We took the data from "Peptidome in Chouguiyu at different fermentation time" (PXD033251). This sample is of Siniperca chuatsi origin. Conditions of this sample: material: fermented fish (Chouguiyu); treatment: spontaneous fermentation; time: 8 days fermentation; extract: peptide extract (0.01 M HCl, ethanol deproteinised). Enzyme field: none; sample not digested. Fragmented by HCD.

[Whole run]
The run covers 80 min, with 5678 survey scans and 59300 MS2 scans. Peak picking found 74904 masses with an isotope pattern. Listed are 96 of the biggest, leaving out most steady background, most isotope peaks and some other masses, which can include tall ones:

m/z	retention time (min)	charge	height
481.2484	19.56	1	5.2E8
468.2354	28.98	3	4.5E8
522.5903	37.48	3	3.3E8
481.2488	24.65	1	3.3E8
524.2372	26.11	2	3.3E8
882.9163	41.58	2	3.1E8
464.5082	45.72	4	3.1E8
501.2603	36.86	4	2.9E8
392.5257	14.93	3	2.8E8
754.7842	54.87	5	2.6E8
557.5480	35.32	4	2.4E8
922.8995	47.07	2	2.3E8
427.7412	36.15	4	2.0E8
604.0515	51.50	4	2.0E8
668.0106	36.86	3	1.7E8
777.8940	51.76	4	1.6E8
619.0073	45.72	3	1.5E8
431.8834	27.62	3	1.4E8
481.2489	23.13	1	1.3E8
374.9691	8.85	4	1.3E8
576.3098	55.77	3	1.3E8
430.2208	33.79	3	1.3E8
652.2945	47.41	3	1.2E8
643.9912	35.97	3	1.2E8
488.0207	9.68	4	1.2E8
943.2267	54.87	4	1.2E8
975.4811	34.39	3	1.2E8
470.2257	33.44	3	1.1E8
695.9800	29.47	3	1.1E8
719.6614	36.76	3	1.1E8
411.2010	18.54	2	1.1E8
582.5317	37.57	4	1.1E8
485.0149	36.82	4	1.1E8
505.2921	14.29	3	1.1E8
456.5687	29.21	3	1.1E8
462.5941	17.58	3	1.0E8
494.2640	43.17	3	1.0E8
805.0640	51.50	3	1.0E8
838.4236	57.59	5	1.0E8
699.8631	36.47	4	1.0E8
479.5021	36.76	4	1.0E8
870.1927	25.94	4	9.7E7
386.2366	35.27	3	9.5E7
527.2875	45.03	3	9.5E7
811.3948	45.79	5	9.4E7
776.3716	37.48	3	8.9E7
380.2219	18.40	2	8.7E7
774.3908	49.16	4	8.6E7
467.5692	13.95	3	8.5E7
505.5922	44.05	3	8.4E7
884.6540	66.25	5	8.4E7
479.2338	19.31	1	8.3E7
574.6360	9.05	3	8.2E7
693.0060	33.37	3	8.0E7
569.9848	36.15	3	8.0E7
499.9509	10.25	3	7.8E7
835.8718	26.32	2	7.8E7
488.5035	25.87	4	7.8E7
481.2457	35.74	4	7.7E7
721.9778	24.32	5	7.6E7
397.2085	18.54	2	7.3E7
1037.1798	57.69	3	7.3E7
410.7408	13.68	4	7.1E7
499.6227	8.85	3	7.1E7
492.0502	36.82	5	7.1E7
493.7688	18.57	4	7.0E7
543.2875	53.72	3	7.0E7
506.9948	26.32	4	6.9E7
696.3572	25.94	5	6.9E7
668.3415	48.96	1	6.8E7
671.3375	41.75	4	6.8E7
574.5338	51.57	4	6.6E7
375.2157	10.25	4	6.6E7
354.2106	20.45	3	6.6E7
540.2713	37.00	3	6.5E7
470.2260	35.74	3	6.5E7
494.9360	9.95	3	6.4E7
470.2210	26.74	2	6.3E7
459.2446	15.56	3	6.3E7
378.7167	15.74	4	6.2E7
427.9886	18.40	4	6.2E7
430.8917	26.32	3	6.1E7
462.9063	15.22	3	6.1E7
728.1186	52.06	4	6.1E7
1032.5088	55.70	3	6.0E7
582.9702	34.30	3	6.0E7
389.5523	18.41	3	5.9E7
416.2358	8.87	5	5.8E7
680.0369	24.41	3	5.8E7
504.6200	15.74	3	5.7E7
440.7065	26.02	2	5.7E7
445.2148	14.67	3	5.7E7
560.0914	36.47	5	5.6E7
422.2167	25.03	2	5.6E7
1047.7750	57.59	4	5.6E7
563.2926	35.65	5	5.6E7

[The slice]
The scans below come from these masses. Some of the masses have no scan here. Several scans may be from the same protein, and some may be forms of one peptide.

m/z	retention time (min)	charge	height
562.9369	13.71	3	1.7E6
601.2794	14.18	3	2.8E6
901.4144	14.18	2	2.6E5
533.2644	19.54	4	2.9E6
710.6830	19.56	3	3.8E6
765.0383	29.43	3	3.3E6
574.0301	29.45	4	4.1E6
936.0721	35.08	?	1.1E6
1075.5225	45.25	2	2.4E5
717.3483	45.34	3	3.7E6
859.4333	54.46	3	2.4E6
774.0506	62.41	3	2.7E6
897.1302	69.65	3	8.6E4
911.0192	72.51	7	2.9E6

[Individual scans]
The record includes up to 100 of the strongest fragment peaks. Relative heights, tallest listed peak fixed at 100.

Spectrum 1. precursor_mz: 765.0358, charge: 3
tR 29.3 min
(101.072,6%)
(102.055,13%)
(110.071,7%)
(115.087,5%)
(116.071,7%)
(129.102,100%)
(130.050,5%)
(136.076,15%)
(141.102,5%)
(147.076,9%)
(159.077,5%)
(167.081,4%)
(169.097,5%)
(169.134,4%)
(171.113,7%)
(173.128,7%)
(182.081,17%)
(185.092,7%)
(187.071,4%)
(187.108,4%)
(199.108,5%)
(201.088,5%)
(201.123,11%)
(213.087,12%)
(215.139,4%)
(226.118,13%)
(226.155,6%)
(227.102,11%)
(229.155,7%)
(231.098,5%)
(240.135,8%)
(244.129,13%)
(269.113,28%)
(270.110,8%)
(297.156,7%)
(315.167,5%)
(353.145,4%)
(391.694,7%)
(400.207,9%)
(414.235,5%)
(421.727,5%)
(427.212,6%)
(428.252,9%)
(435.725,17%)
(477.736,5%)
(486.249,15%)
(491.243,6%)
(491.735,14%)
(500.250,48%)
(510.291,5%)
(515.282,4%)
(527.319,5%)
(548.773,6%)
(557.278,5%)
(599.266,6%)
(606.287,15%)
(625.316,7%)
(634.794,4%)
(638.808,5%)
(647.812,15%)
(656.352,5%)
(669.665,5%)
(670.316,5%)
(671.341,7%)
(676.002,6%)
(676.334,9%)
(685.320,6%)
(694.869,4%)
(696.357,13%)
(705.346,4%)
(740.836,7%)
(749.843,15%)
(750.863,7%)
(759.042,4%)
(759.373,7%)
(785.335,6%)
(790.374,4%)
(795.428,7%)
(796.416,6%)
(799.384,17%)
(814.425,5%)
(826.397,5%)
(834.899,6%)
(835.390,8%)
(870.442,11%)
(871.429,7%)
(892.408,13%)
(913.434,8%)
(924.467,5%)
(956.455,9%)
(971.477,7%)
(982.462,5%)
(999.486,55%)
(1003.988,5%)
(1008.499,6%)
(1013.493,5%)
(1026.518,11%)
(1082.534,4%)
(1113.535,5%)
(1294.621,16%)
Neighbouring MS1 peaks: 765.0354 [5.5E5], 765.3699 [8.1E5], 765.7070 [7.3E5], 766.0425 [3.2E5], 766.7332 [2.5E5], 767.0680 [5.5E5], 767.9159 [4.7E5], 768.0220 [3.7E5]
Annotated peaks:
- 101.072: immonium Q
- 102.055: immonium E
- 136.076: immonium Y
- 159.077: int(GT)
- 171.113: int(VA)
- 173.128: int(IS-CO)
- 182.081: y1
- 185.092: int(PD-CO)
- 187.071: int(AD)
- 199.108: int(EP-CO)
- 201.088: int(AE)
- 201.123: int(IS)
- 213.087: int(PD)
- 227.102: int(EP)
- 231.098: int(TE)
- 240.135: b2-NH3
- 244.129: int(DK)
- 269.113: y2
- 270.110: int(PDG)
- 315.167: int(ADK)
- 391.694: b6-NH3++
- 400.207: b6++
- 414.235: int(VADK)
- 427.212: b7-NH3++
- 428.252: int(ADKI)
- 435.725: b7++
- 491.243: b8-H2O++
- 491.735: b8-NH3++
- 500.250: b8++
- 510.291: y4
- 548.773: b9++
- 599.266: int(PDGTEV)
- 606.287: b10++
- 625.316: y5
- 634.794: b11++
- 638.808: y12-H2O++
- 647.812: y12++
- 671.341: b5
- 685.320: b12++
- 696.357: y6
- 740.836: b13-H2O++
- 749.843: b13++
- 790.374: b14-H2O++
- 795.428: y7
- 799.384: b14++
- 834.899: b15++
- 870.442: b7
- 892.408: b16++
- 924.467: y8
- 956.455: b17++
- 982.462: b8-NH3
- 999.486: b8
- 1003.988: b18-H2O++
- 1082.534: y10
- 1294.621: y12
Sequences that fit: {"KQREEQAEPDGTEVADKISY": "firm, 99%"}
Protein: Fast skeletal muscle myosin heavy chain isoform 3 (G0YU50, Siniperca chuatsi)

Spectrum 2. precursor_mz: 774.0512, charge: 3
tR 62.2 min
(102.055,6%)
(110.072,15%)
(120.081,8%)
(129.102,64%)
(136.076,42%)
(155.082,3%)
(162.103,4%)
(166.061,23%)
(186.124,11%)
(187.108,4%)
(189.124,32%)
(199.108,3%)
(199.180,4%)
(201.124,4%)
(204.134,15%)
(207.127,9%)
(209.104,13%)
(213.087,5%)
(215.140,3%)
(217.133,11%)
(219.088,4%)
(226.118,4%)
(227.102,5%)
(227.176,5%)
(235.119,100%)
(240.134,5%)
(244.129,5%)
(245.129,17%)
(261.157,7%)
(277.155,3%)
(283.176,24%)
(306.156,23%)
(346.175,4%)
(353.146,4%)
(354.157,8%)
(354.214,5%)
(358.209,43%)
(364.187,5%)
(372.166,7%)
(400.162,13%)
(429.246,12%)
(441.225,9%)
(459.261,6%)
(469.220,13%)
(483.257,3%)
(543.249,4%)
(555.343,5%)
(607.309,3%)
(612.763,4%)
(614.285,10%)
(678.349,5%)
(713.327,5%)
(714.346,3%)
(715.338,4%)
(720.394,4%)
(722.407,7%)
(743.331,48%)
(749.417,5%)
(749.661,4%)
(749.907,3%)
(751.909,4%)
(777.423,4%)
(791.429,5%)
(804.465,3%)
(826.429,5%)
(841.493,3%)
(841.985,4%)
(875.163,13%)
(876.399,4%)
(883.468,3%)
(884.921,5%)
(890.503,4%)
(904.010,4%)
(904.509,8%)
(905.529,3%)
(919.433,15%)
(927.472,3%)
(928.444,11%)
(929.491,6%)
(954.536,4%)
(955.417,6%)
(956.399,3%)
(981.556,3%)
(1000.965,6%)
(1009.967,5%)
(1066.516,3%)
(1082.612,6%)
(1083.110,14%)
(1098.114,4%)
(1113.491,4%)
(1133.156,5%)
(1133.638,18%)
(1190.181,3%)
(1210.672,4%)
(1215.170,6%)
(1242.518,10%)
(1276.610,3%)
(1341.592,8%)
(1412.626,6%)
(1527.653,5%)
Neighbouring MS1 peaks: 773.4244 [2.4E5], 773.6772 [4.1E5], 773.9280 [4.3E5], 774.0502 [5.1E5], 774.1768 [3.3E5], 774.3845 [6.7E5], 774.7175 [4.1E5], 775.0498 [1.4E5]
Annotated peaks:
- 102.055: immonium E
- 136.076: immonium Y
- 189.124: y2
- 346.175: int(ISY-H2O)
- 364.187: int(ISY)
- 372.166: b6++
- 543.249: b4
- 612.763: b11-H2O++
- 614.285: b5
- 715.338: a6
- 743.331: b6
- 876.399: b16-NH3++
- 884.921: b16++
- 890.503: y8-H2O
- 919.433: b17-H2O++
- 928.444: b17++
- 955.417: b8
- 1000.965: b18-H2O++
- 1009.967: b18++
- 1066.516: b19++
- 1113.491: b10
- 1242.518: b11
- 1341.592: b12
- 1412.626: b13
- 1527.653: b14
Sequences that fit: {"REEQAEPDGTEVADKISYLLG": "firm, 99%"}
Protein: Fast skeletal muscle myosin heavy chain isoform 3 (G0YU50, Siniperca chuatsi)

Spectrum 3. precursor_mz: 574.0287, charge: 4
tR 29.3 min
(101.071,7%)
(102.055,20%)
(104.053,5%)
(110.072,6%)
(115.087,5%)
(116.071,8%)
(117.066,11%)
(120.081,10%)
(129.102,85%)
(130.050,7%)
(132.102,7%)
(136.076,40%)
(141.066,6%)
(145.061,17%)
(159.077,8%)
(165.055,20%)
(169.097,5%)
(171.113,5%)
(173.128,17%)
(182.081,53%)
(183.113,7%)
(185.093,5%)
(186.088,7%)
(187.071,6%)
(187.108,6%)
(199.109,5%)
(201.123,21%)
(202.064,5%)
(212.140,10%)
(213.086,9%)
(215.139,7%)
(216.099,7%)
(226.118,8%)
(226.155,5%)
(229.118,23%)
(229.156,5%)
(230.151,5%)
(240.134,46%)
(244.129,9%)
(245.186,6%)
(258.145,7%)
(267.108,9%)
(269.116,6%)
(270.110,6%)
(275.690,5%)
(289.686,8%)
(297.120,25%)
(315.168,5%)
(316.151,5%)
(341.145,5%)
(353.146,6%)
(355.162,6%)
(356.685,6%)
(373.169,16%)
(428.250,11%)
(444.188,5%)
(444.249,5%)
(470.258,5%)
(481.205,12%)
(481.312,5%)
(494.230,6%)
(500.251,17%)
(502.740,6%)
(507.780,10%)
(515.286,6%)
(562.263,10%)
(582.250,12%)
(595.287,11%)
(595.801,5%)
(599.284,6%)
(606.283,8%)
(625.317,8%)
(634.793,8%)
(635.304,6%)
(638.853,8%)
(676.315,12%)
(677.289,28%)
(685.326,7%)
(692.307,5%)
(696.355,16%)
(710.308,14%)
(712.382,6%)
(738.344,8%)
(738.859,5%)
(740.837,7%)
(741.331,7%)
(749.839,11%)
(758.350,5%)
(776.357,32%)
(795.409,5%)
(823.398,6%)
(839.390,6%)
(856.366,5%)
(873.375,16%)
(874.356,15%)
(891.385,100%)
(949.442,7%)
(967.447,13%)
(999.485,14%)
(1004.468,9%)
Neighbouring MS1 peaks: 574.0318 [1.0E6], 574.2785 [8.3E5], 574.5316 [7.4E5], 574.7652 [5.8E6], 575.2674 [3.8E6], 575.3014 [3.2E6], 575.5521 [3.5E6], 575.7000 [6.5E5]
Same neutral mass as scan 1, at another charge and at about the same time. Shared peaks include scan 1's b11++, b12++, b13++, y1, y2, y5, y6 and y7.
Annotated peaks:
- 101.071: immonium Q
- 102.055: immonium E
- 136.076: immonium Y
- 182.081: y1
- 240.134: b2-NH3
- 269.116: y2
- 270.110: int(PDG)
- 315.168: int(ADK)
- 428.250: int(ADKI)
- 500.251: b8++
- 599.284: y11++
- 606.283: b10++
- 625.317: y5
- 634.793: b11++
- 676.315: b12-H2O++
- 685.326: b12++
- 696.355: y6
- 738.859: y14-H2O++
- 740.837: b13-H2O++
- 741.331: b13-NH3++
- 749.839: b13++
- 795.409: y7
- 999.485: b8
- 1004.468: b18-NH3++
Sequences that fit: {"KQREEQAEPDGTEVADKISY": "firm, 99%"}
Protein: Fast skeletal muscle myosin heavy chain isoform 3 (G0YU50, Siniperca chuatsi)

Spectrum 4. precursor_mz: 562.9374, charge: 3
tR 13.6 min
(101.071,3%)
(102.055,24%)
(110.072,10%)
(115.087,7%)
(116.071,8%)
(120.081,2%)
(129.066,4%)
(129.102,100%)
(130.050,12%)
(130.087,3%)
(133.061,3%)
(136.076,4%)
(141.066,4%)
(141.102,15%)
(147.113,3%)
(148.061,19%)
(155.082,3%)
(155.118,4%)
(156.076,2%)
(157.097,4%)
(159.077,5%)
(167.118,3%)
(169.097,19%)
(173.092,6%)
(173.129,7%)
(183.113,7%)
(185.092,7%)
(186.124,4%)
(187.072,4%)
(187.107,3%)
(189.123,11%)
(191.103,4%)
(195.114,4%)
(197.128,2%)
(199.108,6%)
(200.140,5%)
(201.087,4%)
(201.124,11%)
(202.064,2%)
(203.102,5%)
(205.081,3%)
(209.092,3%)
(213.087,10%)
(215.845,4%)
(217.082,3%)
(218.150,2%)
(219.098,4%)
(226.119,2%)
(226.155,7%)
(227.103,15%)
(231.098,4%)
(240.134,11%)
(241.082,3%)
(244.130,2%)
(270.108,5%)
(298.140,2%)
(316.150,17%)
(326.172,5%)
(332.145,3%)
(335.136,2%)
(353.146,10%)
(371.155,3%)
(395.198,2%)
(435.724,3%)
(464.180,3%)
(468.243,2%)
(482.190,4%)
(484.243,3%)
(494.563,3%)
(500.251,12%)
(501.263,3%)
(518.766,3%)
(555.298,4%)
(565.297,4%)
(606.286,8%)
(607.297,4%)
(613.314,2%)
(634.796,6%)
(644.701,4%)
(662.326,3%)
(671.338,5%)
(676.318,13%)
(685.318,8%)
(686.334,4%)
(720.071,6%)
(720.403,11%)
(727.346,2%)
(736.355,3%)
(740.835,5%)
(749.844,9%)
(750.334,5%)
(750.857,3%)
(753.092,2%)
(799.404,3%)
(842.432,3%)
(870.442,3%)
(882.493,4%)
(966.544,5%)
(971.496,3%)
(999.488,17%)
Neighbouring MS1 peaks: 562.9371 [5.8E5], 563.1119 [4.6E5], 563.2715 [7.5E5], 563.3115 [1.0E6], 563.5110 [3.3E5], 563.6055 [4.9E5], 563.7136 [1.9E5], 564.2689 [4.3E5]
Against scan 1, this peptide measures about 606.30 Da lighter. Shared peaks include scan 1's b7, b7++, b8, b8++, b10++, b11++, b12++ and b13++.
Annotated peaks:
- 101.071: immonium Q
- 102.055: immonium E
- 120.081: b2-H2O++
- 189.123: y2
- 240.134: b2-NH3
- 435.724: b7++
- 500.251: b8++
- 606.286: b10++
- 634.796: b11++
- 676.318: b12-H2O++
- 685.318: b12++
- 740.835: b13-H2O++
- 749.844: b13++
- 799.404: b6
- 870.442: b7
- 971.496: a8
- 999.488: b8
Sequences that fit: {"KQREEQAEPDGTEVA": "firm, 99%"}
Protein: Fast skeletal muscle myosin heavy chain isoform 3 (G0YU50, Siniperca chuatsi)

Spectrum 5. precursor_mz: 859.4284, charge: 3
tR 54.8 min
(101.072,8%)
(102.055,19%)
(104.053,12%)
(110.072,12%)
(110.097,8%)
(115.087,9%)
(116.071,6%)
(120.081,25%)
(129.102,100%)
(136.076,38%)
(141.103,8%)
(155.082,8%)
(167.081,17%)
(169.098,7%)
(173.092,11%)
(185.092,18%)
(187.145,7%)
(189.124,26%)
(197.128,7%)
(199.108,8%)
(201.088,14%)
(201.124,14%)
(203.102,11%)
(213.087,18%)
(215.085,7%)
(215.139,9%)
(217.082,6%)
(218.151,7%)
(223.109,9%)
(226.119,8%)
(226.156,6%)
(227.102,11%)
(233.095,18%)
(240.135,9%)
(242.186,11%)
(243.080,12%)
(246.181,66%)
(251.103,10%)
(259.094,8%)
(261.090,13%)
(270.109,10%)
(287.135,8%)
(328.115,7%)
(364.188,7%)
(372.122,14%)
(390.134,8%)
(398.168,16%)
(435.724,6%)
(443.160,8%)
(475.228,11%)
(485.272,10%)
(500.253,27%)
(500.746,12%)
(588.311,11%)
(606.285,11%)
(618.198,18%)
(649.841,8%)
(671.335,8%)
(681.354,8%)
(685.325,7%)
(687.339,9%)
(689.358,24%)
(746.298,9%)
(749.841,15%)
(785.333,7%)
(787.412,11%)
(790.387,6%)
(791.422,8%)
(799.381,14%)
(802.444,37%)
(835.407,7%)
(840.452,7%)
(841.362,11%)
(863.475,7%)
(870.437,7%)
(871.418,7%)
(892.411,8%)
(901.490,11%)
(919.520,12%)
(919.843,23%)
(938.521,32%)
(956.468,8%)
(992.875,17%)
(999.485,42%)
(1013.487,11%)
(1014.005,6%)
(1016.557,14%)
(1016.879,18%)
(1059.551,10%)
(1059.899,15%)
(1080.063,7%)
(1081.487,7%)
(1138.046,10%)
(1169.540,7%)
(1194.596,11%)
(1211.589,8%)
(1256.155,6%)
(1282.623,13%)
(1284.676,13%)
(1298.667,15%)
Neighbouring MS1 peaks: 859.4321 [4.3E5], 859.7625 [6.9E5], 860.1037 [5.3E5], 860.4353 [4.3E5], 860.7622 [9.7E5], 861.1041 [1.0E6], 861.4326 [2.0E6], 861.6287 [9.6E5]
Against scan 2, this peptide measures about 256.13 Da heavier. Recurring here: scan 2's y2. Shifted by that mass, divided by the ion's charge: scan 2's b5 to 870.437 (b7 here), b6 to 999.485 (b8 here), b18++ to 1138.046 (b20++ here), b19++ to 1194.596 (b21++ here).
Annotated peaks:
- 101.072: immonium Q
- 102.055: immonium E
- 120.081: b2-H2O++
- 136.076: immonium Y
- 189.124: y2
- 240.135: b2-NH3
- 270.109: int(PDG)
- 364.188: int(ISY)
- 435.724: b7++
- 500.253: b8++
- 606.285: b10++
- 671.335: b5
- 685.325: b12++
- 749.841: b13++
- 799.381: b14++
- 870.437: b7
- 892.411: b16++
- 956.468: b17++
- 999.485: b8
- 1138.046: b20++
- 1194.596: b21++
- 1211.589: b10
Sequences that fit: {"KQREEQAEPDGTEVADKISYLLG": "good, 90%"}
Protein: Fast skeletal muscle myosin heavy chain isoform 3 (G0YU50, Siniperca chuatsi)

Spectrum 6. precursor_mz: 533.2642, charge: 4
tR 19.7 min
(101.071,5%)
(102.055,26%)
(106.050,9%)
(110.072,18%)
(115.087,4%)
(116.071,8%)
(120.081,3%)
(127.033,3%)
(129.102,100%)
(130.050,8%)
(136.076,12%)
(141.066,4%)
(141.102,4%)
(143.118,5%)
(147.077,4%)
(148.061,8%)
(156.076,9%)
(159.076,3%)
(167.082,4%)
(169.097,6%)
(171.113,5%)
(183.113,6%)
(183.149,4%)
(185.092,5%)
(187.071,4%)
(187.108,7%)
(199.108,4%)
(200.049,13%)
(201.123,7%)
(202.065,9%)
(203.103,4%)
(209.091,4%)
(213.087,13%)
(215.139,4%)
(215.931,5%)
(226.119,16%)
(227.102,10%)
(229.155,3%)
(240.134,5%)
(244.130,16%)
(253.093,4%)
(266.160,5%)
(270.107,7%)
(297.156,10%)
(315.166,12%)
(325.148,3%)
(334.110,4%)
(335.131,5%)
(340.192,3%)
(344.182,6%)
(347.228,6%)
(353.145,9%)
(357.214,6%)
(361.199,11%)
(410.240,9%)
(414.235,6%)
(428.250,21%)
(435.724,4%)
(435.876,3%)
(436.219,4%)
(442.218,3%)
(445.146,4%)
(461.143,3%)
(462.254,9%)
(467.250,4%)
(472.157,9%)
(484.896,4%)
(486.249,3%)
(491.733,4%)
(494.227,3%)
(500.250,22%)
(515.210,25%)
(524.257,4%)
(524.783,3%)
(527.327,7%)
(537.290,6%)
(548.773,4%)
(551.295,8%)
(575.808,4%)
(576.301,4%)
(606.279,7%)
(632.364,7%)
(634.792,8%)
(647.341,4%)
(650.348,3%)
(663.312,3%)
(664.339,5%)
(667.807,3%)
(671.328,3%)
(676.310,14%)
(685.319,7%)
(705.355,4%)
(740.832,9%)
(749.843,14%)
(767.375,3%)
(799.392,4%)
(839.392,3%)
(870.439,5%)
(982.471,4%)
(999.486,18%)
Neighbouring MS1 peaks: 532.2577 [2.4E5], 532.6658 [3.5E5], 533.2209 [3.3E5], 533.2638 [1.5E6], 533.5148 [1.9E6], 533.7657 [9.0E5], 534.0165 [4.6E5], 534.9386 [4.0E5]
Against scan 1, this peptide measures about 163.06 Da lighter. Shared peaks include scan 1's b7++, b8, b8++, b9++, b10++, b11++, b12++ and b13++. Moved by the same mass: that scan's y4 to 347.228 (y3 here), y5 to 462.254 (y4 here), y7 to 632.364 (y6 here).
Annotated peaks:
- 101.071: immonium Q
- 102.055: immonium E
- 106.050: y1
- 120.081: b2-H2O++
- 201.123: y2-H2O
- 240.134: b2-NH3
- 270.107: int(PDG)
- 315.166: int(ADK)
- 347.228: y3
- 357.214: int(DKI)
- 414.235: int(VADK)
- 428.250: int(ADKI)
- 435.724: b7++
- 462.254: y4
- 491.733: b8-NH3++
- 500.250: b8++
- 548.773: b9++
- 606.279: b10++
- 632.364: y6
- 634.792: b11++
- 676.310: b12-H2O++
- 685.319: b12++
- 740.832: b13-H2O++
- 749.843: b13++
- 799.392: b6
- 870.439: b7
- 982.471: b8-NH3
- 999.486: b8
Sequences that fit: {"KQREEQAEPDGTEVADKIS": "firm, 99%"}
Protein: Fast skeletal muscle myosin heavy chain isoform 3 (G0YU50, Siniperca chuatsi)

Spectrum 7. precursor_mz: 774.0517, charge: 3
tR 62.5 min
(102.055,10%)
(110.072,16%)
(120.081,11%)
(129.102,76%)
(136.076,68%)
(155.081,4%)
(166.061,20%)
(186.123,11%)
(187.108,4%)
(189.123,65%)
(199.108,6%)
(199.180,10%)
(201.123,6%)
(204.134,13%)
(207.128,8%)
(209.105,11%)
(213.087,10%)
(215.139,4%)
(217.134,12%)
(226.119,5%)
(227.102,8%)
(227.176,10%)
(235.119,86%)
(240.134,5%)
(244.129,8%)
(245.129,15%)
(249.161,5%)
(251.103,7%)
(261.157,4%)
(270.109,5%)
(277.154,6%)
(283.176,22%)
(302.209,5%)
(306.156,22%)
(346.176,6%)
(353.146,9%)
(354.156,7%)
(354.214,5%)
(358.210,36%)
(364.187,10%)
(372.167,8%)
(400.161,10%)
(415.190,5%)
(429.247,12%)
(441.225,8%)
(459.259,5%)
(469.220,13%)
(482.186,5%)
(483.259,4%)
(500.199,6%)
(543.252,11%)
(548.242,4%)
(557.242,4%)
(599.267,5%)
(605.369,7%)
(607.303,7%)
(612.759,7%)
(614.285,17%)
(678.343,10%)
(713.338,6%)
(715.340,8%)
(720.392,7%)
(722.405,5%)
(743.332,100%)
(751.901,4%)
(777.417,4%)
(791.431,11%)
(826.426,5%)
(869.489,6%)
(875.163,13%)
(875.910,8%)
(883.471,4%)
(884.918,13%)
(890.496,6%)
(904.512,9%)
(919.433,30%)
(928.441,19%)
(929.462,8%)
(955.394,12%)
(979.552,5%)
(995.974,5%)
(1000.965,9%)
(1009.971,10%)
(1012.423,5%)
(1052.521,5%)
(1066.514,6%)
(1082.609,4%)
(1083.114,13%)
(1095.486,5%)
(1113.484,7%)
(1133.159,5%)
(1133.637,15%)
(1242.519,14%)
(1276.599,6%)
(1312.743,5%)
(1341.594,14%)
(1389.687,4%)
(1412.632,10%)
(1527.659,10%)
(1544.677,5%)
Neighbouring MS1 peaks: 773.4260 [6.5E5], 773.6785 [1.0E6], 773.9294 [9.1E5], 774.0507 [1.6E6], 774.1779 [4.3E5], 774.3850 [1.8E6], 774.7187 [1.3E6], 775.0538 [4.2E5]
The same precursor as scan 2 and at about the same time. Recurring here: that scan's b12, b13, b14, b16++, b17++, b18++, b19++ and y2.
Annotated peaks:
- 102.055: immonium E
- 136.076: immonium Y
- 189.123: y2
- 270.109: int(PDG)
- 302.209: y3
- 346.176: int(ISY-H2O)
- 364.187: int(ISY)
- 372.167: b6++
- 415.190: b3
- 500.199: int(PDGTE)
- 543.252: b4
- 548.242: b10-H2O++
- 557.242: b10++
- 599.267: int(PDGTEV)
- 612.759: b11-H2O++
- 614.285: b5
- 715.340: a6
- 743.332: b6
- 875.910: b16-H2O++
- 884.918: b16++
- 890.496: y8-H2O
- 919.433: b17-H2O++
- 928.441: b17++
- 955.394: b8
- 979.552: y9
- 1000.965: b18-H2O++
- 1009.971: b18++
- 1012.423: b9
- 1066.514: b19++
- 1095.486: b10-H2O
- 1113.484: b10
- 1242.519: b11
- 1341.594: b12
- 1412.632: b13
- 1527.659: b14
Sequences that fit: {"REEQAEPDGTEVADKISYLLG": "firm, 99%"}
Protein: Fast skeletal muscle myosin heavy chain isoform 3 (G0YU50, Siniperca chuatsi)

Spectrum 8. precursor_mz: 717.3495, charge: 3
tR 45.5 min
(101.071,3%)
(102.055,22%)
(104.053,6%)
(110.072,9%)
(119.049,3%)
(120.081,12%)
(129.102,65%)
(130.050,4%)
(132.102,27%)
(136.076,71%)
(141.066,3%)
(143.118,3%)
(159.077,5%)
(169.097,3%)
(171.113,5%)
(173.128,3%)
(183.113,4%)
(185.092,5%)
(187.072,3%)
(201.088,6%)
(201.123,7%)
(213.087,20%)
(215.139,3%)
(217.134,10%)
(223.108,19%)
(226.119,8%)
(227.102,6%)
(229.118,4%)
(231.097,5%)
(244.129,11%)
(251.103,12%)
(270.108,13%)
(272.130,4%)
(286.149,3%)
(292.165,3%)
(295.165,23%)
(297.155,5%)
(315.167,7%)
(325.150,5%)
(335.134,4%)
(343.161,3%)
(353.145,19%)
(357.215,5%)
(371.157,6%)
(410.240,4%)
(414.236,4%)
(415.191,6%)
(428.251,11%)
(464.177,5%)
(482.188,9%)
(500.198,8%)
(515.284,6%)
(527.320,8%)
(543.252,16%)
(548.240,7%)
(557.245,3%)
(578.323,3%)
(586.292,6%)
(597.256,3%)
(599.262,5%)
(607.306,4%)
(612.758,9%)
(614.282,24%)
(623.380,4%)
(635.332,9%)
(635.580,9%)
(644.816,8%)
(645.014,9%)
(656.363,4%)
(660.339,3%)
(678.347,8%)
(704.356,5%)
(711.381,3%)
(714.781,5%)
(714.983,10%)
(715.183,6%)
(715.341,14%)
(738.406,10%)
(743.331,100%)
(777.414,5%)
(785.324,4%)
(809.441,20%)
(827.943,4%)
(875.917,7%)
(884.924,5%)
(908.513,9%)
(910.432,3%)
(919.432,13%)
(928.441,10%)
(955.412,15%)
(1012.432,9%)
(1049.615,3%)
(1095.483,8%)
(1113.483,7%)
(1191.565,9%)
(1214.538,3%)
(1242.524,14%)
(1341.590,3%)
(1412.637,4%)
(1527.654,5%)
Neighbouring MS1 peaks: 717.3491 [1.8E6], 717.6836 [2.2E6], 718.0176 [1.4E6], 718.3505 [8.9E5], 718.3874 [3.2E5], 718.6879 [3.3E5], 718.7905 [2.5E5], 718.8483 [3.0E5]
Relative to scan 2, the neutral mass is about 170.11 Da lighter. The peaks in common include that scan's b8, b10, b11, b12, b13, b14, b16++ and b17++.
Annotated peaks:
- 101.071: immonium Q
- 102.055: immonium E
- 132.102: y1
- 136.076: immonium Y
- 141.066: int(GT-H2O)
- 143.118: int(VA-CO)
- 159.077: int(GT)
- 171.113: int(VA)
- 173.128: int(IS-CO)
- 183.113: int(IS-H2O)
- 185.092: int(PD-CO)
- 187.072: int(AD)
- 201.088: int(AE)
- 201.123: int(IS)
- 213.087: int(PD)
- 223.108: int(SY-CO)
- 227.102: int(EP)
- 229.118: int(EV)
- 231.097: int(TE)
- 244.129: int(DK)
- 251.103: int(SY)
- 270.108: int(PDG)
- 272.130: b4++
- 286.149: b2
- 295.165: y2
- 315.167: int(ADK)
- 357.215: int(DKI)
- 371.157: int(PDGT)
- 414.236: int(VADK)
- 415.191: b3
- 428.251: int(ADKI)
- 500.198: int(PDGTE)
- 543.252: b4
- 548.240: b10-H2O++
- 557.245: b10++
- 586.292: a5
- 597.256: b5-NH3
- 612.758: b11-H2O++
- 614.282: b5
- 623.380: y5
- 704.356: y13++
- 715.341: a6
- 738.406: y6
- 743.331: b6
- 809.441: y7
- 875.917: b16-H2O++
- 884.924: b16++
- 908.513: y8
- 919.432: b17-H2O++
- 928.441: b17++
- 955.412: b8
- 1012.432: b9
- 1095.483: b10-H2O
- 1113.483: b10
- 1242.524: b11
- 1341.590: b12
- 1412.637: b13
- 1527.654: b14
Sequences that fit: {"REEQAEPDGTEVADKISYL": "firm, 99%"}
Protein: Fast skeletal muscle myosin heavy chain isoform 3 (G0YU50, Siniperca chuatsi)

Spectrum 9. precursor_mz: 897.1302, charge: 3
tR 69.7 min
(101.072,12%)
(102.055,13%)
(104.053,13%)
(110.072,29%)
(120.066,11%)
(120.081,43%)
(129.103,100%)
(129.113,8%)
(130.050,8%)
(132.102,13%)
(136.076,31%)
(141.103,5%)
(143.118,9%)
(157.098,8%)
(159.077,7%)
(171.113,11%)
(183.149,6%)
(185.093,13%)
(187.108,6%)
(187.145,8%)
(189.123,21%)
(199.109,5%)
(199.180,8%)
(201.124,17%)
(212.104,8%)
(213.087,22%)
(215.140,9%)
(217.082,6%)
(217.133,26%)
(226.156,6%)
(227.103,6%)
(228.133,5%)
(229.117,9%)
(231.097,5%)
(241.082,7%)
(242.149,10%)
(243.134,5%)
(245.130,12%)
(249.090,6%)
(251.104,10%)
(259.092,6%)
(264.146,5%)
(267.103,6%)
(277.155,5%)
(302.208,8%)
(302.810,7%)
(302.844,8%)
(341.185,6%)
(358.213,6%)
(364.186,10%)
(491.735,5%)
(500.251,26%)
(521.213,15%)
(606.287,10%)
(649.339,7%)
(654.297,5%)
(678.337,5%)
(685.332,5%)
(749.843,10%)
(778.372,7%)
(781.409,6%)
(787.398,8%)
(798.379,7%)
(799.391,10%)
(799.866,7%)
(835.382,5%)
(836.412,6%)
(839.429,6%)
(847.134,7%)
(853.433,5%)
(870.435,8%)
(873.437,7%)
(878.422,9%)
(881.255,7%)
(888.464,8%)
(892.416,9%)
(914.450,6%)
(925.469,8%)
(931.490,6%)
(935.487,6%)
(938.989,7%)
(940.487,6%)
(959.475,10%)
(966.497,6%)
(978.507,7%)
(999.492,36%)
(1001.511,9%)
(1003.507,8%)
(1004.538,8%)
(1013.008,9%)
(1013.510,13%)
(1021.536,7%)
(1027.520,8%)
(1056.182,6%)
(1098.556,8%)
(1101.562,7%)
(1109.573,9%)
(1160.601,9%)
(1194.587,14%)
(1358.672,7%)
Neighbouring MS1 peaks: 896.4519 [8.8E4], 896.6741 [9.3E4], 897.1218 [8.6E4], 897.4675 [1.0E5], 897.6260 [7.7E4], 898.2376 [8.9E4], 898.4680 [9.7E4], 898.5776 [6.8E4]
Compared with scan 5, this peptide measures about 113.11 Da heavier. The peaks in common include scan 5's b7, b8, b8++, b10++, b12++, b13++, b16++ and b21++. Moved by the same mass, divided by the ion's charge: scan 5's b17++ to 1013.008 (b18++ here).
Annotated peaks:
- 101.072: immonium Q
- 102.055: immonium E
- 120.081: b2-H2O++
- 129.113: immonium R
- 132.102: y1
- 136.076: immonium Y
- 171.113: y2-H2O
- 189.123: y2
- 302.208: y3
- 364.186: int(ISY)
- 491.735: b8-NH3++
- 500.251: b8++
- 606.287: b10++
- 685.332: b12++
- 749.843: b13++
- 781.409: b6-H2O
- 799.391: b6
- 853.433: b7-NH3
- 870.435: b7
- 892.416: b16++
- 999.492: b8
- 1001.511: y19-NH3++
- 1013.008: b18++
- 1013.510: b18++ isotope
- 1194.587: b21++
Sequences that fit: {"KQREEQAEPDGTEVADKISYLLGL": "good, 90%"}
Protein: Fast skeletal muscle myosin heavy chain isoform 3 (G0YU50, Siniperca chuatsi)

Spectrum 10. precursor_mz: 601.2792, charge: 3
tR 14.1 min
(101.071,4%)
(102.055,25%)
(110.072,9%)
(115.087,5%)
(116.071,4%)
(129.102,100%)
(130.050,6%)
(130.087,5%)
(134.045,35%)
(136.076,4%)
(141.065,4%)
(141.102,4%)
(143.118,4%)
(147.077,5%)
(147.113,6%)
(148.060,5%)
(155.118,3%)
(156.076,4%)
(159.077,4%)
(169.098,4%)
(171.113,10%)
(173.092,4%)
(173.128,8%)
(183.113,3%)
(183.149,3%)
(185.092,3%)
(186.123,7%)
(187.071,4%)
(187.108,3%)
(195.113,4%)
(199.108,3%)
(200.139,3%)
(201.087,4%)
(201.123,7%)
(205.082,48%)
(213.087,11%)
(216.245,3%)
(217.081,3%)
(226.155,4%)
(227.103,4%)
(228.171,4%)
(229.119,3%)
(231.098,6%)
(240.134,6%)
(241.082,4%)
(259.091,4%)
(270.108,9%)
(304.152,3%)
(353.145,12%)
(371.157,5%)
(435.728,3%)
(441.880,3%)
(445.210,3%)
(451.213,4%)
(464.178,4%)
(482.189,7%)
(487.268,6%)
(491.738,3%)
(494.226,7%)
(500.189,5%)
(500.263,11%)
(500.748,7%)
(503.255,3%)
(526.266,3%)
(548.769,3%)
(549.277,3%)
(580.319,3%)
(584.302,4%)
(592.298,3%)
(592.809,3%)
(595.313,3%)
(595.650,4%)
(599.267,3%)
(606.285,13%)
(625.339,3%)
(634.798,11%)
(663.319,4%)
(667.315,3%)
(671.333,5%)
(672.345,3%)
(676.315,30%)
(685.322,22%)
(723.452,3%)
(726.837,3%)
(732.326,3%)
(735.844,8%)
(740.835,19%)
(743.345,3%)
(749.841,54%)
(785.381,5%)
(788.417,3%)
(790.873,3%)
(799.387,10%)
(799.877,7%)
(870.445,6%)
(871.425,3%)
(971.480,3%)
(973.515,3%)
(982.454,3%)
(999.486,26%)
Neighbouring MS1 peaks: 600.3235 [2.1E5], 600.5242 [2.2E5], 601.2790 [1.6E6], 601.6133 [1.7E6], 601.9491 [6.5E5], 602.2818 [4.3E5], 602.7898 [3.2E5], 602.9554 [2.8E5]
Against scan 4, this peptide measures about 115.03 Da heavier. Recurring here: scan 4's b7, b7++, b8, b10++, b11++, b12++ and b13++. Moved by the same mass: that scan's y2 to 304.152 (y3 here).
Annotated peaks:
- 101.071: immonium Q
- 102.055: immonium E
- 134.045: y1
- 187.071: y2-H2O
- 205.082: y2
- 240.134: b2-NH3
- 270.108: int(PDG)
- 304.152: y3
- 371.157: int(PDGT)
- 435.728: b7++
- 491.738: b8-NH3++
- 548.769: b9++
- 599.267: int(PDGTEV)
- 606.285: b10++
- 634.798: b11++
- 676.315: b12-H2O++
- 685.322: b12++
- 740.835: b13-H2O++
- 749.841: b13++
- 790.873: b14-NH3++
- 799.387: b14++
- 870.445: b7
- 982.454: b8-NH3
- 999.486: b8
Sequences that fit: {"KQREEQAEPDGTEVAD": "firm, 99%"}
Protein: Fast skeletal muscle myosin heavy chain isoform 3 (G0YU50, Siniperca chuatsi)

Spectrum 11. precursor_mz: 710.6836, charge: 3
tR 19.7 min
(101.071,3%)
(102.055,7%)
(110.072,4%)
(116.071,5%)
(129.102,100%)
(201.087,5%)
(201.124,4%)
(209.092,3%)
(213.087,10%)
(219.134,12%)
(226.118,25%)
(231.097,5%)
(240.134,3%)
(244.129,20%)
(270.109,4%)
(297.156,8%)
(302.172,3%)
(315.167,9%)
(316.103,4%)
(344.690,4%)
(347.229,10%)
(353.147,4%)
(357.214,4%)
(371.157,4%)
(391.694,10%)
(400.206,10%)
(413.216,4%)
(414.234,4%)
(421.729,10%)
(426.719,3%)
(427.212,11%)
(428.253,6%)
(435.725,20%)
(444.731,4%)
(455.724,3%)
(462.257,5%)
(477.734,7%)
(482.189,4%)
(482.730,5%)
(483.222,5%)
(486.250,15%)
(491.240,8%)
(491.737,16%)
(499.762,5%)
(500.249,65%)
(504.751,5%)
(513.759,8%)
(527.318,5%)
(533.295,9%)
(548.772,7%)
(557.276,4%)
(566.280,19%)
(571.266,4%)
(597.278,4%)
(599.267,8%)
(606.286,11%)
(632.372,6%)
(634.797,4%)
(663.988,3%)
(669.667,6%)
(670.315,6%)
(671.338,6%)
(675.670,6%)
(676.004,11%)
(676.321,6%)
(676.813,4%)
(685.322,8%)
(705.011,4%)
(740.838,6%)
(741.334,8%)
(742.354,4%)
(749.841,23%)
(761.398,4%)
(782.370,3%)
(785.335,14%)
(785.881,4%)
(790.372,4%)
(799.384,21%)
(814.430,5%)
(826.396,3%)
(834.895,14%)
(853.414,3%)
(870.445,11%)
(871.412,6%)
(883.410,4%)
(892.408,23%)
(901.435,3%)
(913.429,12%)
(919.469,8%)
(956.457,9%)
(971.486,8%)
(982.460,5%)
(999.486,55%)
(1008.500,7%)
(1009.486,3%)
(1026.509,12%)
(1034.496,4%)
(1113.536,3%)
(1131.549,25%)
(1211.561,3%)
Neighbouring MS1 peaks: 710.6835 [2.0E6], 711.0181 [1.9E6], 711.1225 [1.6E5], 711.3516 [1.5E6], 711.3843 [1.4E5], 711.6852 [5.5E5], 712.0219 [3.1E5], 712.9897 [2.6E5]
Same neutral mass as scan 6, at another charge and at about the same time. Shared peaks include that scan's b8++, b9++, b10++, b11++, b12++, b13++, y3 and y4.
Annotated peaks:
- 101.071: immonium Q
- 102.055: immonium E
- 201.087: int(AE)
- 201.124: y2-H2O
- 213.087: int(PD)
- 219.134: y2
- 231.097: int(TE)
- 240.134: b2-NH3
- 244.129: int(DK)
- 270.109: int(PDG)
- 315.167: int(ADK)
- 347.229: y3
- 357.214: int(DKI)
- 371.157: int(PDGT)
- 391.694: b6-NH3++
- 400.206: b6++
- 414.234: int(VADK)
- 426.719: b7-H2O++
- 427.212: b7-NH3++
- 428.253: int(ADKI)
- 435.725: b7++
- 462.257: y4
- 491.240: b8-H2O++
- 491.737: b8-NH3++
- 500.249: b8++
- 533.295: y5
- 548.772: b9++
- 557.276: y11-H2O++
- 566.280: y11++
- 597.278: b10-H2O++
- 599.267: int(PDGTEV)
- 606.286: b10++
- 634.797: b11++
- 671.338: b5
- 676.321: b12-H2O++
- 676.813: b12-NH3++
- 685.322: b12++
- 705.011: parent-NH3+++
- 740.838: b13-H2O++
- 741.334: b13-NH3++
- 749.841: b13++
- 761.398: y7
- 782.370: b6-NH3
- 790.372: b14-H2O++
- 799.384: b14++
- 834.895: b15++
- 853.414: b7-NH3
- 870.445: b7
- 883.410: b16-H2O++
- 892.408: b16++
- 919.469: y9
- 956.457: b17++
- 971.486: a8
- 982.460: b8-NH3
- 999.486: b8
- 1034.496: y10
- 1113.536: y11-H2O
- 1131.549: y11
- 1211.561: b10
Sequences that fit: {"KQREEQAEPDGTEVADKIS": "firm, 99%"}
Protein: Fast skeletal muscle myosin heavy chain isoform 3 (G0YU50, Siniperca chuatsi)

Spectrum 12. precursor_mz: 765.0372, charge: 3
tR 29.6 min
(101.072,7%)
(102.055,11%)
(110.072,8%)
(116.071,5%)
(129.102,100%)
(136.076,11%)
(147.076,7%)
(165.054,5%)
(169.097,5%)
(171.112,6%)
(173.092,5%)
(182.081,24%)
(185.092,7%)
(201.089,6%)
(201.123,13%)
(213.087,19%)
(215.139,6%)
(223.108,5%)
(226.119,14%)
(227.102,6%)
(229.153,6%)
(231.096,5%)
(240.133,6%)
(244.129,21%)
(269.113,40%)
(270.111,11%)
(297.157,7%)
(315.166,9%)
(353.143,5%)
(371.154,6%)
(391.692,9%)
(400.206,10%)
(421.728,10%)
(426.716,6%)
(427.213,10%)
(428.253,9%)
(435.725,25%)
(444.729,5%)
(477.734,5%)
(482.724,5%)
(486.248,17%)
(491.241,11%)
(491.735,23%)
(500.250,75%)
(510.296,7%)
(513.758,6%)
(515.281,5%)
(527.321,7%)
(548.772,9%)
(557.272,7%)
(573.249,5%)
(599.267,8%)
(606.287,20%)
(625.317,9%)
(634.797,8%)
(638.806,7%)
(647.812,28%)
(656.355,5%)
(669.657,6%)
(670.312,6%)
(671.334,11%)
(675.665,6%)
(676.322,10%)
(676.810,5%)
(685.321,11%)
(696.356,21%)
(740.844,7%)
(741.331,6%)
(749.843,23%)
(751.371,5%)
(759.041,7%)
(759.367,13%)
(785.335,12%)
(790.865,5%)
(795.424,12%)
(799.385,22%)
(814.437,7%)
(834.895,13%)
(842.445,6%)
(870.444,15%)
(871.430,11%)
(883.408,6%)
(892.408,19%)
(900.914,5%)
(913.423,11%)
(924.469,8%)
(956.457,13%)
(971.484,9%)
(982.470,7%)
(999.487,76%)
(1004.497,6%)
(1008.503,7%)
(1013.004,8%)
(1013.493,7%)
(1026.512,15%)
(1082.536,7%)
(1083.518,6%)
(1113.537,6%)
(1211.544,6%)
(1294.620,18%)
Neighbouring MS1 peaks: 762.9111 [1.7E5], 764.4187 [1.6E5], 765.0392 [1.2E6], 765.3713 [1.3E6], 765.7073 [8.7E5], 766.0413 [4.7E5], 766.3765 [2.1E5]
The same neutral mass as scan 3, in a different charge state and at about the same time. The peaks in common include scan 3's b11++, b12++, b13++, y1, y2, y5, y6 and y7.
Annotated peaks:
- 101.072: immonium Q
- 102.055: immonium E
- 136.076: immonium Y
- 171.112: int(VA)
- 173.092: int(AE-CO)
- 182.081: y1
- 185.092: int(PD-CO)
- 201.089: int(AE)
- 201.123: int(IS)
- 213.087: int(PD)
- 227.102: int(EP)
- 231.096: int(TE)
- 240.133: b2-NH3
- 244.129: int(DK)
- 269.113: y2
- 270.111: int(PDG)
- 315.166: int(ADK)
- 371.154: int(PDGT)
- 391.692: b6-NH3++
- 400.206: b6++
- 426.716: b7-H2O++
- 427.213: b7-NH3++
- 428.253: int(ADKI)
- 435.725: b7++
- 491.241: b8-H2O++
- 491.735: b8-NH3++
- 500.250: b8++
- 510.296: y4
- 548.772: b9++
- 599.267: int(PDGTEV)
- 606.287: b10++
- 625.317: y5
- 634.797: b11++
- 638.806: y12-H2O++
- 647.812: y12++
- 676.322: b12-H2O++
- 676.810: b12-NH3++
- 685.321: b12++
- 696.356: y6
- 740.844: b13-H2O++
- 741.331: b13-NH3++
- 749.843: b13++
- 759.041: parent-H2O+++
- 759.367: parent-NH3+++
- 790.865: b14-NH3++
- 795.424: y7
- 834.895: b15++
- 842.445: a7
- 870.444: b7
- 883.408: b16-H2O++
- 892.408: b16++
- 924.469: y8
- 956.457: b17++
- 999.487: b8
- 1013.004: b18++
- 1082.536: y10
- 1294.620: y12
Sequences that fit: {"KQREEQAEPDGTEVADKISY": "firm, 99%"}
Protein: Fast skeletal muscle myosin heavy chain isoform 3 (G0YU50, Siniperca chuatsi)

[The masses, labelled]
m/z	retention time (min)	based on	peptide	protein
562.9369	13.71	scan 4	KQREEQAEPDGTEVA	Fast skeletal muscle myosin heavy chain isoform 3 (G0YU50)
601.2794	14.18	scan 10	KQREEQAEPDGTEVAD	Fast skeletal muscle myosin heavy chain isoform 3 (G0YU50)
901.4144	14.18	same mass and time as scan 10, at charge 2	KQREEQAEPDGTEVAD	Fast skeletal muscle myosin heavy chain isoform 3 (G0YU50)
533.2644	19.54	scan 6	KQREEQAEPDGTEVADKIS	Fast skeletal muscle myosin heavy chain isoform 3 (G0YU50)
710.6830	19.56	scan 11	KQREEQAEPDGTEVADKIS	Fast skeletal muscle myosin heavy chain isoform 3 (G0YU50)
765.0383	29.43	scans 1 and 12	KQREEQAEPDGTEVADKISY	Fast skeletal muscle myosin heavy chain isoform 3 (G0YU50)
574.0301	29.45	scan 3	KQREEQAEPDGTEVADKISY	Fast skeletal muscle myosin heavy chain isoform 3 (G0YU50)
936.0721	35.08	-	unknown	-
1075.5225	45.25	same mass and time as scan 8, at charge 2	REEQAEPDGTEVADKISYL	Fast skeletal muscle myosin heavy chain isoform 3 (G0YU50)
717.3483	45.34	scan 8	REEQAEPDGTEVADKISYL	Fast skeletal muscle myosin heavy chain isoform 3 (G0YU50)
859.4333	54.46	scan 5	KQREEQAEPDGTEVADKISYLLG	Fast skeletal muscle myosin heavy chain isoform 3 (G0YU50)
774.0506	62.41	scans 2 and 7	REEQAEPDGTEVADKISYLLG	Fast skeletal muscle myosin heavy chain isoform 3 (G0YU50)
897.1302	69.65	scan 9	KQREEQAEPDGTEVADKISYLLGL	Fast skeletal muscle myosin heavy chain isoform 3 (G0YU50)
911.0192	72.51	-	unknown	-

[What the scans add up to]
- Scans 1, 2, 3, 4, 5, 6, 7, 8, 9, 10, 11 and 12: 8 peptides of Fast skeletal muscle myosin heavy chain isoform 3 (G0YU50, Siniperca chuatsi). These scans cover residues 369-392 of its 1937 residues.